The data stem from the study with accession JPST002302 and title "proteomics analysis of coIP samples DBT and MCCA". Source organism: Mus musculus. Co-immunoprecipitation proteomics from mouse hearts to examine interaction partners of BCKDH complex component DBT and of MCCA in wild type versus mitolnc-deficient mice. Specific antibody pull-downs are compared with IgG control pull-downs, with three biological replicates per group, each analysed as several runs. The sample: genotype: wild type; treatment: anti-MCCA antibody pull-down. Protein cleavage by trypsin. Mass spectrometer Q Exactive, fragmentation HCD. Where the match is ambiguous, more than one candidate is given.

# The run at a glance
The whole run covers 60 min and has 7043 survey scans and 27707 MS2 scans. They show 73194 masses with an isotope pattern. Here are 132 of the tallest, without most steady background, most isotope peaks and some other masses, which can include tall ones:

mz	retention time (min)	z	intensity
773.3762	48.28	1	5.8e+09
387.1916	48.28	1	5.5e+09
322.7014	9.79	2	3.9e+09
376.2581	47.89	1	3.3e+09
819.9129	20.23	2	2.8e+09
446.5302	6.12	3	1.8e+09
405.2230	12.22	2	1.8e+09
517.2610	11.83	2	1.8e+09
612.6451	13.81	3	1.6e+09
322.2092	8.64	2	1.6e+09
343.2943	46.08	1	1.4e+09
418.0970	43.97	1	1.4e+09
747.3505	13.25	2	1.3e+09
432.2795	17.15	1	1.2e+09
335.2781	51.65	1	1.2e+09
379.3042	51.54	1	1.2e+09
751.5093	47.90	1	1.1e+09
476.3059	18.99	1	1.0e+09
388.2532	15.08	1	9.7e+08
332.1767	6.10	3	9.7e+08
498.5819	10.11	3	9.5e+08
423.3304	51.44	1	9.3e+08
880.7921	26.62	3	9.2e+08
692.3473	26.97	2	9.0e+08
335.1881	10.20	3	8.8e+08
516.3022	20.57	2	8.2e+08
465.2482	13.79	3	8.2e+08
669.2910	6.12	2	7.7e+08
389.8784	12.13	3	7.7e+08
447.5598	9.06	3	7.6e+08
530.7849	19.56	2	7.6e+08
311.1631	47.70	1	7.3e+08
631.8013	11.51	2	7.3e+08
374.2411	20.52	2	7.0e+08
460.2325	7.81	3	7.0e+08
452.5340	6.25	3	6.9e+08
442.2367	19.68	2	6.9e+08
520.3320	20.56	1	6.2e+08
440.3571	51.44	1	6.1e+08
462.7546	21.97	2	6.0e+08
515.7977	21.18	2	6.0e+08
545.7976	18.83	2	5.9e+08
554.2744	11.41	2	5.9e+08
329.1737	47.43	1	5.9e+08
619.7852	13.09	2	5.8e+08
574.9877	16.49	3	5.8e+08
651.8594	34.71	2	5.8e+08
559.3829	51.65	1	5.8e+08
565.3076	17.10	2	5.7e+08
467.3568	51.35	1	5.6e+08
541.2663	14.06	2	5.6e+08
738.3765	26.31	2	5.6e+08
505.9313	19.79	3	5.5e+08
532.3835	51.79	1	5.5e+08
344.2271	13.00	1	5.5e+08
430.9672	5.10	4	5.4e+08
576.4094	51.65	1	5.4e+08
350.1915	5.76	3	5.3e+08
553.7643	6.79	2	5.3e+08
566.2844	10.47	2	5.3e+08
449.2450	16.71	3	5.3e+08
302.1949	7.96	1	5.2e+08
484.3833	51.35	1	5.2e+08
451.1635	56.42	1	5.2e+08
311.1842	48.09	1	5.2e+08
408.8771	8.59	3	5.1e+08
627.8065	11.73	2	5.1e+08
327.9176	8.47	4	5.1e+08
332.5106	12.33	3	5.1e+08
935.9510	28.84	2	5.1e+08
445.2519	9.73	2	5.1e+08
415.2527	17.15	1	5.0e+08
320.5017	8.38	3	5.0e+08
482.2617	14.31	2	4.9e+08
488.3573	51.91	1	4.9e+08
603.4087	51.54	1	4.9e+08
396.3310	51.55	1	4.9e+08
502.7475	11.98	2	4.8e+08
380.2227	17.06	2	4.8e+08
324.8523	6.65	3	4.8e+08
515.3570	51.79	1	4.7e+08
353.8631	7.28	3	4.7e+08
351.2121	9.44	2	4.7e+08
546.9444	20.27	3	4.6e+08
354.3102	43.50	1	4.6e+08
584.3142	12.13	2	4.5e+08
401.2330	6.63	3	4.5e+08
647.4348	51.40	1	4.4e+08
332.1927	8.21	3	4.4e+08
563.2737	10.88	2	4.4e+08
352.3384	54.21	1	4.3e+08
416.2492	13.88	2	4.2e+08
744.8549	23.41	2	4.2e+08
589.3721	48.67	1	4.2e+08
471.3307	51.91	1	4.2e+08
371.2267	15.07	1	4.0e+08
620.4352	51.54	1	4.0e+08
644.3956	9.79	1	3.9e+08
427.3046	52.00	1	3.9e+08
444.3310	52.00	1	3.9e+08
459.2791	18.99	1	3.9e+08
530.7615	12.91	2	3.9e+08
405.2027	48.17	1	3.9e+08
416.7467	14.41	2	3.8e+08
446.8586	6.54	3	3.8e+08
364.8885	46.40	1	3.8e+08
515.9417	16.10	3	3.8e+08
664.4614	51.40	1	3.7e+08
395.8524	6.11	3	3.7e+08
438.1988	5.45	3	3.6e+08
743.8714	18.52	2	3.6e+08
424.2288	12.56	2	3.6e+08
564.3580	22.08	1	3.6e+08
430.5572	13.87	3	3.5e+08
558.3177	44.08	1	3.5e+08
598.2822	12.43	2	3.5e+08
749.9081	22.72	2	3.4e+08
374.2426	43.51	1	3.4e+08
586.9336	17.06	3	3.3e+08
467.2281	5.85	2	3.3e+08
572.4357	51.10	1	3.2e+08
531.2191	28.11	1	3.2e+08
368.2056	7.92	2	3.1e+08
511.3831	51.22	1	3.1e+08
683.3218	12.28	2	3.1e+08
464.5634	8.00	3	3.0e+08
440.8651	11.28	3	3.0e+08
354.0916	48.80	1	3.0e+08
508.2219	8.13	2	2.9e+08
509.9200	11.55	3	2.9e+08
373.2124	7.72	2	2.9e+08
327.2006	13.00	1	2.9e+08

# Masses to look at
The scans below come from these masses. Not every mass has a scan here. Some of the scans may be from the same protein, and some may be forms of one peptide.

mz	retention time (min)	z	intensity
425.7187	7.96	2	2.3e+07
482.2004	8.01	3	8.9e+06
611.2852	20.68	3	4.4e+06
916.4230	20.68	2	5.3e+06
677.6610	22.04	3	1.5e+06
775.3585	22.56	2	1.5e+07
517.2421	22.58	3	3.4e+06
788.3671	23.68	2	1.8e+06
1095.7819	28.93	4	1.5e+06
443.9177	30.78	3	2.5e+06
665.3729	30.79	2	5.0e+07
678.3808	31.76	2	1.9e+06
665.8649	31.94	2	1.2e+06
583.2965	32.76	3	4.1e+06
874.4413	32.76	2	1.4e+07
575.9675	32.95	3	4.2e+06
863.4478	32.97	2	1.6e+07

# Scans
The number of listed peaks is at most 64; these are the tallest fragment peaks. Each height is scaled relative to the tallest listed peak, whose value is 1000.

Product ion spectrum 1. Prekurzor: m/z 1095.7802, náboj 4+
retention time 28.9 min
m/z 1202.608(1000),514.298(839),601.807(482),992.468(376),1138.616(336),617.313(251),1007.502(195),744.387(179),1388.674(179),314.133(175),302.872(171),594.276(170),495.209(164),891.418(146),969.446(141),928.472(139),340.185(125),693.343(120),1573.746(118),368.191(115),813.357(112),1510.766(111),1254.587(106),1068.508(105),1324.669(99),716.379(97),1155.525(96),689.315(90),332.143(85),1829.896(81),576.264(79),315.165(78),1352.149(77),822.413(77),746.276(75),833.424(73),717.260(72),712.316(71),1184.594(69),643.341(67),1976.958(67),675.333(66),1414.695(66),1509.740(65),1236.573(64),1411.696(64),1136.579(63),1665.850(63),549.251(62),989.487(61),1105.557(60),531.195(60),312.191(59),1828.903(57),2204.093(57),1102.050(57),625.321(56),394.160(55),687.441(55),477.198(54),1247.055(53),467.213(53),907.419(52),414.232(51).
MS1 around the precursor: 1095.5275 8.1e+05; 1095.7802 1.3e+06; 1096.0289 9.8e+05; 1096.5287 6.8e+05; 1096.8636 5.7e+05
Fragment annotation:
- 312.191: internal PIT
- 314.133: b3-H2O
- 315.165: internal SNL
- 332.143: b3
- 340.185: internal EPI
- 368.191: internal PGVN
- 394.160: internal TEY
- 414.232: internal VSNL
- 467.213: a4
- 477.198: b4-H2O
- 495.209: b4
- 514.298: y5
- 576.264: b5-H2O
- 594.276: b5
- 601.807: y11++
- 625.321: y6-H2O
- 643.341: y6
- 675.333: b6-H2O
- 689.315: internal PITM(ox)TE
- 693.343: b6
- 744.387: y7
- 833.424: b15++
- 891.418: y8
- 928.472: y9-CH4SO
- 989.487: b9-H2O
- 992.468: y9
- 1007.502: b9
- 1102.050: b19++
- 1105.557: y10
- 1136.579: b20-H2O++
- 1138.616: y11-CH4SO
- 1184.594: y11-H2O
- 1202.608: y11
- 1324.669: y13-CH4SO
- 1388.674: y13
- 1573.746: y15
- 1665.850: b15
- 1828.903: b16
- 1829.896: b16 M+1
Proposed sequence: TTEYVVSNLKPGVNYYFQVSAVNC(cam)AGQGEPITM(ox)TEPAQAK with an M+2 precursor, moderate / TTEYVVSNLKPGVNYYFQVSAVN(deam)C(cam)AGQGEPITM(ox)TEPAQAK with an M+1 precursor, very weak
The 1 Da shift has two readings: isotope or deamidation.
Protein: Titin (Ttn, A2ASS6)

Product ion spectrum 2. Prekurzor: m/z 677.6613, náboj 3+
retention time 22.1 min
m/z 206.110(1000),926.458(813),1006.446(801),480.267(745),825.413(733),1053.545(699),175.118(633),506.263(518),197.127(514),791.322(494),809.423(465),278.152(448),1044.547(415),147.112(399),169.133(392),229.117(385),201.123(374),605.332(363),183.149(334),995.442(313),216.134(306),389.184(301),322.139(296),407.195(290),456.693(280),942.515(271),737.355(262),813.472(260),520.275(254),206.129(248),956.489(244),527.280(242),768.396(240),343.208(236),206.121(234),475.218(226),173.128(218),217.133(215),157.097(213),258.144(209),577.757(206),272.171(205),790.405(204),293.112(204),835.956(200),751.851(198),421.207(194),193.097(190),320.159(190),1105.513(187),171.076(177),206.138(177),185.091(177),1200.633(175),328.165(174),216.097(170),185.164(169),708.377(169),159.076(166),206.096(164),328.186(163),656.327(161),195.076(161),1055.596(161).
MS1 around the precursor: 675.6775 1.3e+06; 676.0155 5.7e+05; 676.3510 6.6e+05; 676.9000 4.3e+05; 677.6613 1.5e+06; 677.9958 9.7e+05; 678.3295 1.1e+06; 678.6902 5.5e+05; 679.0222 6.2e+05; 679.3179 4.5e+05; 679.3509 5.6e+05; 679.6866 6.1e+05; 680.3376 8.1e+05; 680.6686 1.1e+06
Fragment annotation:
- 147.112: y1
- 157.097: b3++
- 216.134: b2
- 258.144: internal VTG
- 278.152: y2
- 320.159: internal GYV
- 322.139: internal TGY
- 328.186: internal VVE
- 389.184: y3-H2O
- 407.195: y3
- 421.207: internal VTGY
- 475.218: internal PVYD
- 506.263: y4
- 605.332: y5
- 768.396: y6
- 825.413: y7
- 926.458: y8
- 1006.446: b10
- 1105.513: b11
Proposed sequence: SKPVYDGGSDVTGYVVEMK, very strong
Protein: Titin (Ttn, A2ASS6)

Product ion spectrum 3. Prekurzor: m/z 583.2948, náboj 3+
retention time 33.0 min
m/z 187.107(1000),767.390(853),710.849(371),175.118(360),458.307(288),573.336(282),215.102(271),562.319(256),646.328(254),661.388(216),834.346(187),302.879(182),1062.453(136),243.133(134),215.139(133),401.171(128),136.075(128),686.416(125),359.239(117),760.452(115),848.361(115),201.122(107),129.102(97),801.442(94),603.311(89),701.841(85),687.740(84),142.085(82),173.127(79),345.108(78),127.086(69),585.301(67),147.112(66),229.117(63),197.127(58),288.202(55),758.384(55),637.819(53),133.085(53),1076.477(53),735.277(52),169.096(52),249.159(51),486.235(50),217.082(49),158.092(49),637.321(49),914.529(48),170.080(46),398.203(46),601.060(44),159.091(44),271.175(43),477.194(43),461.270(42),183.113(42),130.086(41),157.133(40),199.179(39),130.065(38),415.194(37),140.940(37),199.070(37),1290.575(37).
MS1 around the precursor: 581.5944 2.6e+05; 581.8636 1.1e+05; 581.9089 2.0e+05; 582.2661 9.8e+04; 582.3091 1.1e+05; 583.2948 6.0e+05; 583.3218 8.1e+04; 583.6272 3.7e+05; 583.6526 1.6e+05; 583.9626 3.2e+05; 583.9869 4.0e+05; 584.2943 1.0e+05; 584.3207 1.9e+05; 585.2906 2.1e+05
Fragment annotation:
- 158.092: y1-NH3
- 175.118: y1
- 187.107: a2
- 201.122: internal ID-CO
- 215.102: b2
- 215.139: internal LE-CO
- 229.117: internal ID
- 243.133: internal LE
- 271.175: y2-NH3
- 288.202: y2
- 359.239: y3
- 458.307: y4
- 573.336: y5
- 637.321: y11-H2O++
- 637.819: y11-NH3++
- 646.328: y11++
- 686.416: y6
- 701.841: y12-H2O++
- 710.849: y12++
- 758.384: y13-H2O++
- 767.390: y13++
- 801.442: y7
- 834.346: b7
- 914.529: y8
- 1062.453: b9
- 1290.575: b11
Proposed sequence: DVLEEPEIDLDVALR + a sodium ion in place of a proton (+21.982 Da) (site open), strong
Protein: Titin (Ttn, A2ASS6)

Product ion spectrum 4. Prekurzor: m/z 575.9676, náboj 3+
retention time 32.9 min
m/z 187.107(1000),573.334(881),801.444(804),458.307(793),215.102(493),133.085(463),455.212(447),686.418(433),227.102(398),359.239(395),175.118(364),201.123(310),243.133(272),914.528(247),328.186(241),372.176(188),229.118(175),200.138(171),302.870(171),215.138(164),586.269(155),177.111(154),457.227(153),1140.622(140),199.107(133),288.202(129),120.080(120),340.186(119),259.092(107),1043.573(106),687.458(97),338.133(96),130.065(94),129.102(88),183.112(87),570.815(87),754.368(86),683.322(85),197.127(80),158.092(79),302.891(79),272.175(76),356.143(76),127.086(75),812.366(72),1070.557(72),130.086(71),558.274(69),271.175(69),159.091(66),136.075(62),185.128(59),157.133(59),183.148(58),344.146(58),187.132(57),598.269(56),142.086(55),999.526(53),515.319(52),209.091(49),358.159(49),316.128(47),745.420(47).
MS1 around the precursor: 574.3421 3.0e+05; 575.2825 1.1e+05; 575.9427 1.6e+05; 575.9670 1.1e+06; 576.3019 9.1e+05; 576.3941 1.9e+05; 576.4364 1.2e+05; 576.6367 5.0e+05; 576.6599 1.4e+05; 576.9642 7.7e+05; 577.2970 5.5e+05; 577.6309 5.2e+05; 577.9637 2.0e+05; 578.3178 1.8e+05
Against scan 3, the neutral mass is about 21.98 Da lighter. Recurring here: that scan's y1, y2, y3, y4, y5, y6, y7 and y8. Moved by the same mass: that scan's b7 to 812.366.
Fragment annotation:
- 157.133: internal AL-CO
- 158.092: y1-NH3
- 175.118: y1
- 185.128: internal AL
- 187.107: a2
- 199.107: internal EP-CO
- 201.123: internal ID-CO
- 209.091: internal EP-H2O
- 215.102: b2
- 215.138: internal LE-CO
- 227.102: internal EP
- 229.118: internal ID
- 243.133: internal LE
- 259.092: internal EE
- 271.175: y2-NH3
- 288.202: y2
- 328.186: b3
- 338.133: internal EEP-H2O
- 340.186: internal PEI
- 344.146: internal DLD
- 356.143: internal EEP
- 358.159: internal EID
- 359.239: y3
- 372.176: internal LEE
- 455.212: internal PEID
- 457.227: b4
- 458.307: y4
- 558.274: a5
- 570.815: y10++
- 573.334: y5
- 586.269: b5
- 683.322: b6
- 686.418: y6
- 801.444: y7
- 812.366: b7
- 914.528: y8
- 1043.573: y9
- 1140.622: y10
Proposed sequence: DVLEEPEIDLDVALR, very strong
Protein: Titin (Ttn, A2ASS6)

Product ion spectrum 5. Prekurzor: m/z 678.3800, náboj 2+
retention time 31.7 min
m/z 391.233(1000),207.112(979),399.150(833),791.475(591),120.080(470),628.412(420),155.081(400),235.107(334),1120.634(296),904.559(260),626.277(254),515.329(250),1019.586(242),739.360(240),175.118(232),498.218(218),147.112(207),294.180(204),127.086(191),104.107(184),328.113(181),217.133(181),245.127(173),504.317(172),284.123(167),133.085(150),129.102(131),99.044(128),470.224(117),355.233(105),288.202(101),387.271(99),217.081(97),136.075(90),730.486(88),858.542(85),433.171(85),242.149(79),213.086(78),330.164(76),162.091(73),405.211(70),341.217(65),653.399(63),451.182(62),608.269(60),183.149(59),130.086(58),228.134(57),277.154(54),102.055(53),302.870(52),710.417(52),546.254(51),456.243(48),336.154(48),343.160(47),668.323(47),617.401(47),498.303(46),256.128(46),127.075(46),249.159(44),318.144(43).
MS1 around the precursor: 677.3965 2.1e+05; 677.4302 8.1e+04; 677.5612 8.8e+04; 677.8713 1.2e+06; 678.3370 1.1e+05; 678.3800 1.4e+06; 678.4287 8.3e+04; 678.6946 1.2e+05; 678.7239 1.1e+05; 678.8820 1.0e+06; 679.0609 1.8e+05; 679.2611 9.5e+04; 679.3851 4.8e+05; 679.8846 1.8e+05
Fragment annotation:
- 102.055: E immonium
- 120.080: F immonium
- 127.086: a2
- 129.102: y1-H2O
- 130.086: y1-NH3
- 147.112: y1
- 155.081: b2
- 217.133: internal PF-CO
- 228.134: internal VQ
- 242.149: internal QL
- 245.127: internal PF
- 256.128: a3
- 277.154: y2-NH3
- 284.123: b3
- 294.180: y2
- 341.217: internal VQL
- 343.160: internal DVQ
- 355.233: internal QLL
- 391.233: y3
- 399.150: b4
- 456.243: internal DVQL
- 470.224: a5
- 498.218: b5
- 504.317: y4
- 608.269: b6-H2O
- 617.401: y5
- 626.277: b6
- 730.486: y6
- 739.360: b7
- 858.542: y7
Proposed sequence: (+26)-AGEDVQLLIPFK, strong
Protein: Titin (Ttn, A2ASS6)

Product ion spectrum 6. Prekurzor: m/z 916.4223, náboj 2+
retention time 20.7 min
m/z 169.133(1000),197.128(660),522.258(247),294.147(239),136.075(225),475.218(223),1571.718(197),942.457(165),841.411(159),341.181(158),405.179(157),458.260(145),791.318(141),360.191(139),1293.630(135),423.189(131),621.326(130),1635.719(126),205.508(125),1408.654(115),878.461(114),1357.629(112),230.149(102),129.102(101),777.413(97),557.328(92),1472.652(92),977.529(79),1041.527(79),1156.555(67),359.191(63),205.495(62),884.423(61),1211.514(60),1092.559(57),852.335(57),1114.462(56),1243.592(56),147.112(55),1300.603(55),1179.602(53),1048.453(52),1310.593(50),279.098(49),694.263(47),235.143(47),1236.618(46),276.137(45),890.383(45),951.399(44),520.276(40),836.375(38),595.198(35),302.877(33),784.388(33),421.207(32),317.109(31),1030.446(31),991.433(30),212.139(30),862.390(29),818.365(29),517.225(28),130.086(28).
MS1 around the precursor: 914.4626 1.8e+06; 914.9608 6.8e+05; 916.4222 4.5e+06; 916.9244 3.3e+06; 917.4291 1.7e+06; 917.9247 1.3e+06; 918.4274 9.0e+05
Fragment annotation:
- 129.102: y1-H2O
- 130.086: y1-NH3
- 136.075: Y immonium
- 147.112: y1
- 169.133: a2
- 197.128: b2
- 230.149: y2-CH4SO
- 276.137: y2-H2O
- 279.098: internal YD
- 294.147: y2
- 317.109: internal DGGS
- 359.191: y3-CH4SO
- 360.191: b3
- 405.179: y3-H2O
- 421.207: internal VTGY
- 423.189: y3
- 458.260: y4-CH4SO
- 475.218: b4
- 522.258: y4
- 557.328: y5-CH4SO
- 621.326: y5
- 777.413: y7-CH4SO
- 784.388: y6
- 791.318: b8
- 818.365: y15++
- 841.411: y7
- 862.390: a9
- 878.461: y8-CH4SO
- 884.423: parent-CH4SO++
- 890.383: b9
- 942.457: y8
- 977.529: y9-CH4SO
- 991.433: b10
- 1030.446: b11-H2O
- 1041.527: y9
- 1048.453: b11
- 1092.559: y10-CH4SO
- 1156.555: y10
- 1211.514: b12
- 1243.592: y11
- 1293.630: y13-CH4SO
- 1300.603: y12
- 1310.593: b13
- 1357.629: y13
- 1408.654: y14-CH4SO
- 1472.652: y14
- 1571.718: y15-CH4SO
- 1635.719: y15
Proposed sequence: PVYDGGSDVTGYVVEM(ox)K, very strong
Protein: Titin (Ttn, A2ASS6)

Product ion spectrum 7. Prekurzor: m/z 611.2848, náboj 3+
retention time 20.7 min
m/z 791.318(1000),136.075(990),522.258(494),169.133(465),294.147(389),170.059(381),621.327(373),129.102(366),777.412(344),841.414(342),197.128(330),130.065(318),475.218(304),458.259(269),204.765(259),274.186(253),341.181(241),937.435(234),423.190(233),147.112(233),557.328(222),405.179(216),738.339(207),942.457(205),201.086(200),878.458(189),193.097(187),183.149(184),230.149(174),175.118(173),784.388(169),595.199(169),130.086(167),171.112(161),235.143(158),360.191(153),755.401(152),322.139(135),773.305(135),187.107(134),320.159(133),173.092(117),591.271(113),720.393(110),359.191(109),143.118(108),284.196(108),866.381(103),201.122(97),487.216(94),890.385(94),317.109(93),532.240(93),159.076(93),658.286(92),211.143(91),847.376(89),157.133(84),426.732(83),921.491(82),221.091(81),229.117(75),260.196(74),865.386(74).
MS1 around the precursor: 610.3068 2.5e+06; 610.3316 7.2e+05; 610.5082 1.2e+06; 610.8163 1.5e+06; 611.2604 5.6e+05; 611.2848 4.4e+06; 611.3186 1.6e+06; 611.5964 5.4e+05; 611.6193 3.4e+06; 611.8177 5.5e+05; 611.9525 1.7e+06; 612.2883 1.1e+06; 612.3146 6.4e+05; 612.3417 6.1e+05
Same neutral mass as scan 6, in a different charge state and at about the same time. Shared peaks include scan 6's y1, y2, y3, y4, y5, y6, y7 and y8.
Fragment annotation:
- 129.102: y1-H2O
- 130.086: y1-NH3
- 136.075: Y immonium
- 147.112: y1
- 159.076: internal TG
- 169.133: a2
- 193.097: internal GY-CO
- 197.128: b2
- 201.122: internal VT
- 221.091: internal GY
- 229.117: internal VE
- 230.149: y2-CH4SO
- 294.147: y2
- 317.109: internal DGGS
- 320.159: internal GYV
- 322.139: internal TGY
- 359.191: y3-CH4SO
- 360.191: b3
- 405.179: y3-H2O
- 423.190: y3
- 458.259: y4-CH4SO
- 475.218: b4
- 522.258: y4
- 532.240: b5
- 557.328: y5-CH4SO
- 621.327: y5
- 658.286: b7-H2O
- 720.393: y6-CH4SO
- 773.305: b8-H2O
- 777.412: y7-CH4SO
- 784.388: y6
- 791.318: b8
- 841.414: y7
- 878.458: y8-CH4SO
- 890.385: b9
- 942.457: y8
Proposed sequence: PVYDGGSDVTGYVVEM(ox)K, very strong
Protein: Titin (Ttn, A2ASS6)

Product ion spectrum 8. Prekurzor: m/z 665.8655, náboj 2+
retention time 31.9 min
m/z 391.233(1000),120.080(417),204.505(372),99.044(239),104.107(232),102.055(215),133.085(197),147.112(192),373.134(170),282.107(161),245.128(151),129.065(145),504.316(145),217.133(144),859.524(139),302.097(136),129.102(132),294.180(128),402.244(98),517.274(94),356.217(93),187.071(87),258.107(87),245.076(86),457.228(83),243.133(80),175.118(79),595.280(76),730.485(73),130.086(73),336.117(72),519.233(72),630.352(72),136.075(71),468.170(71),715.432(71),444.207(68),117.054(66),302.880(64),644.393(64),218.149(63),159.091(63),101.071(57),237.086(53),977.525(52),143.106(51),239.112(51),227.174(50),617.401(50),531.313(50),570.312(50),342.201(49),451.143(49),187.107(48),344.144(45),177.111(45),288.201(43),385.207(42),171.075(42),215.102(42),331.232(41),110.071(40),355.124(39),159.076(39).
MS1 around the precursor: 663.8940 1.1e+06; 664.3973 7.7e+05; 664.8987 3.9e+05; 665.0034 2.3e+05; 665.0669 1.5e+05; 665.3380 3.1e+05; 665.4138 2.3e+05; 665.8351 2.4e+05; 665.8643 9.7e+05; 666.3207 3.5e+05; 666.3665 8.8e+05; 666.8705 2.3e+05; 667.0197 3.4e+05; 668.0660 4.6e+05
Compared with scan 5, this peptide measures about 25.03 Da lighter. The peaks in common include scan 5's y1, y2, y3, y4, y5 and y6.
Fragment annotation:
- 101.071: a2
- 102.055: E immonium
- 120.080: F immonium
- 129.065: b2
- 129.102: y1-H2O
- 130.086: y1-NH3
- 147.112: y1
- 258.107: b3
- 294.180: y2
- 302.097: internal GED
- 342.201: internal VQ(deam)L
- 344.144: internal EDV
- 355.124: b4-H2O
- 356.217: internal Q(deam)LL
- 373.134: b4
- 391.233: y3
- 457.228: internal DVQ(deam)L
- 504.316: y4
- 617.401: y5
- 730.485: y6
- 859.524: y7
Proposed sequence: AGEDVQ(deam)LLIPFK, very strong
Protein: Titin (Ttn, A2ASS6)

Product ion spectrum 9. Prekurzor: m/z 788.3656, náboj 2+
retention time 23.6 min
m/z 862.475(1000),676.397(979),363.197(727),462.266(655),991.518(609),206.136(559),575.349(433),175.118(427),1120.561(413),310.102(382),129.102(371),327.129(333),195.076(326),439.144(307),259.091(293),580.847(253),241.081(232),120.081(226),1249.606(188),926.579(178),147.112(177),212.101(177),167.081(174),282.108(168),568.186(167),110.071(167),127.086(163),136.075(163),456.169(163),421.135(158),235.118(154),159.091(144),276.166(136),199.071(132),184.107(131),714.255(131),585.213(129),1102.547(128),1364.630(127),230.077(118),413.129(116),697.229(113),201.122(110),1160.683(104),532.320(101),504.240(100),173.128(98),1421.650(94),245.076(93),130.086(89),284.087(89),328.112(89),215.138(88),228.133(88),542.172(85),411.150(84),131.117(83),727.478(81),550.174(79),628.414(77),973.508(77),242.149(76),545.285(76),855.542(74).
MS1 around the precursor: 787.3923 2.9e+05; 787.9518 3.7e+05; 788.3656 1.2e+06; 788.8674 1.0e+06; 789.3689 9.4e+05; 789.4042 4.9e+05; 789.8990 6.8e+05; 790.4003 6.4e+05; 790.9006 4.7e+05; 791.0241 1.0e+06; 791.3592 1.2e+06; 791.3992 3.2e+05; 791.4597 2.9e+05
Fragment annotation:
- 127.086: a1
- 159.091: W immonium
- 175.118: y1
- 184.107: a2
- 195.076: b2-NH3
- 212.101: b2
- 215.138: internal TI
- 241.081: internal EE-H2O
- 245.076: internal DE
- 259.091: internal EE
- 276.166: y2
- 310.102: b3-NH3
- 327.129: b3
- 363.197: y3
- 439.144: b4-NH3
- 456.169: b4
- 462.266: y4
- 568.186: b5-NH3
- 575.349: y5
- 585.213: b5
- 676.397: y6
- 697.229: b6-NH3
- 714.255: b6
- 862.475: y7
- 973.508: y8-H2O
- 991.518: y8
- 1102.547: y9-H2O
- 1120.561: y9
- 1249.606: y10
- 1364.630: y11
- 1421.650: y12
Proposed sequence: (+26)-QGDEEEWTIVSTR, moderate
Protein: Titin (Ttn, A2ASS6), if the peptide is right

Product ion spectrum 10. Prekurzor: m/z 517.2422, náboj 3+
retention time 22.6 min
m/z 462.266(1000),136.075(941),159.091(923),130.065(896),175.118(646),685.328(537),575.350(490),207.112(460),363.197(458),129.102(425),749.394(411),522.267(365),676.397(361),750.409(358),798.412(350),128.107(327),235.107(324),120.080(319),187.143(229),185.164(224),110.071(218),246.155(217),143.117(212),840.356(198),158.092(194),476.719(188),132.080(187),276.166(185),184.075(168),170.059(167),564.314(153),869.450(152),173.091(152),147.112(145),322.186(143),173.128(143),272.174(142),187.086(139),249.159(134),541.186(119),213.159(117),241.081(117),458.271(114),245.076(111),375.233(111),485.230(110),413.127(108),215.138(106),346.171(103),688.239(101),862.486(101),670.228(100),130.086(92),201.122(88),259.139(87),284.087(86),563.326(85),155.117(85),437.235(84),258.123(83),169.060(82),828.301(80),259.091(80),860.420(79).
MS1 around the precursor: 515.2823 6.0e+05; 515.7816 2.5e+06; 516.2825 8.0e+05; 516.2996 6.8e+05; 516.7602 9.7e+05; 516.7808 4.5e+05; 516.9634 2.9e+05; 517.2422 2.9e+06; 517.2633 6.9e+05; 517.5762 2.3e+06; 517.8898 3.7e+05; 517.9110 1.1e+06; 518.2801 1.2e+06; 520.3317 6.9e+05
Fragment annotation:
- 158.092: a2
- 159.091: W immonium
- 169.060: b2-NH3
- 175.118: y1
- 259.139: y2-NH3
- 276.166: y2
- 284.087: b3-NH3
- 346.171: y3-NH3
- 363.197: y3
- 413.127: b4-NH3
- 462.266: y4
- 541.186: b5-H2O
- 575.350: y5
- 670.228: b6-H2O
- 676.397: y6
- 688.239: b6
Proposed sequence: QGDEEEWTIVSTR, very strong
Protein: Titin (Ttn, A2ASS6)
Probable co-eluting peptide: YAIYFEAR [z=2] - b2 235.107, y2 246.155, y4 522.267, y5 685.328, y6 798.412, y7 869.450

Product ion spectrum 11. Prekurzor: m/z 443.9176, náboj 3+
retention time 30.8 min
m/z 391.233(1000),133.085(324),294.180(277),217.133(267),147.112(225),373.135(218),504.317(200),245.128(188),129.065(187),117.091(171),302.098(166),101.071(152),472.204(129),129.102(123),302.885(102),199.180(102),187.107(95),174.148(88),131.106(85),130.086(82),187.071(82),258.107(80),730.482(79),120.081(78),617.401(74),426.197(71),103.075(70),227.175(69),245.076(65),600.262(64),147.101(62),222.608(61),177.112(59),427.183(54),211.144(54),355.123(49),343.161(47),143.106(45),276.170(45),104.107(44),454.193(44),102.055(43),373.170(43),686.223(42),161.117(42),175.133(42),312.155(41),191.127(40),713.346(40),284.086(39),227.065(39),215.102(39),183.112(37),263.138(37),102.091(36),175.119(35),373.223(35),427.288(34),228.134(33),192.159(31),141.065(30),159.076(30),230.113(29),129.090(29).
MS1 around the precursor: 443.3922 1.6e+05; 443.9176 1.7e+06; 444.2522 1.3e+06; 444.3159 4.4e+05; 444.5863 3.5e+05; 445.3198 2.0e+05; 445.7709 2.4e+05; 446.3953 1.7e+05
Compared with scan 8, the neutral mass is about 0.99 Da lighter. Shared peaks include scan 8's b3, b4, y1, y2, y3, y4, y5 and y6.
Fragment annotation:
- 101.071: a2
- 102.055: E immonium
- 120.081: F immonium
- 129.065: b2
- 129.102: y1-H2O
- 130.086: y1-NH3
- 147.112: y1
- 159.076: internal GE-CO
- 187.071: internal GE
- 187.107: internal DV-CO
- 199.180: internal LL-CO
- 211.144: internal IP
- 215.102: internal DV
- 217.133: internal PF-CO
- 227.065: internal ED-H2O
- 227.175: internal LL
- 228.134: internal VQ
- 230.113: a3
- 245.076: internal ED
- 245.128: internal PF
- 258.107: b3
- 276.170: y2-H2O
- 284.086: internal GED-H2O
- 294.180: y2
- 302.098: internal GED
- 343.161: internal DVQ
- 355.123: b4-H2O
- 373.135: b4
- 373.223: y3-H2O
- 391.233: y3
- 454.193: b5-H2O
- 472.204: b5
- 504.317: y4
- 600.262: b6
- 617.401: y5
- 713.346: b7
- 730.482: y6
Proposed sequence: AGEDVQLLIPFK, very strong
Protein: Titin (Ttn, A2ASS6)

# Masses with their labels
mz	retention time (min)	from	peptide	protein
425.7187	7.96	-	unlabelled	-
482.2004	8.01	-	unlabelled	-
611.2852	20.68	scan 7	PVYDGGSDVTGYVVEM(ox)K	Ttn
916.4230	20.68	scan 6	PVYDGGSDVTGYVVEM(ox)K	Ttn
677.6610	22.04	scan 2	SKPVYDGGSDVTGYVVEMK	Ttn
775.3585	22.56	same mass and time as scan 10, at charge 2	QGDEEEWTIVSTR	Ttn
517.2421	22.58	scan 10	QGDEEEWTIVSTR	Ttn
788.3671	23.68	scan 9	(+26)-QGDEEEWTIVSTR (uncertain)	Ttn, if the peptide is right
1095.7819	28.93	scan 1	TTEYVVSNLKPGVNYYFQVSAVNC(cam)AGQGEPITM(ox)TEPAQAK with an M+2 precursor (uncertain)	Ttn
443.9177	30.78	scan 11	AGEDVQLLIPFK	Ttn
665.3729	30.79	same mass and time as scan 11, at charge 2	AGEDVQLLIPFK	Ttn
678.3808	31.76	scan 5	(+26)-AGEDVQLLIPFK	Ttn
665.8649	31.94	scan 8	AGEDVQ(deam)LLIPFK	Ttn
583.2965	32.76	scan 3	DVLEEPEIDLDVALR, carrying a sodium ion in place of a proton (+21.982 Da) at an undetermined site	Ttn
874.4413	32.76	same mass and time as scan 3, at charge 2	DVLEEPEIDLDVALR plus a sodium ion in place of a proton (+21.982 Da), site not determined	Ttn
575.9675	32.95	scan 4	DVLEEPEIDLDVALR	Ttn
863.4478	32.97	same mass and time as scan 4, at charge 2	DVLEEPEIDLDVALR	Ttn

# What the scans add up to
- Scans 1, 2, 3, 4, 5, 6, 7, 8, 10 and 11: 6 peptides of Titin (Ttn, A2ASS6). These scans cover residues 28977-29008, 29013-29067 and 29074-29085 of its 35213 residues. Scan 9 may belong here too.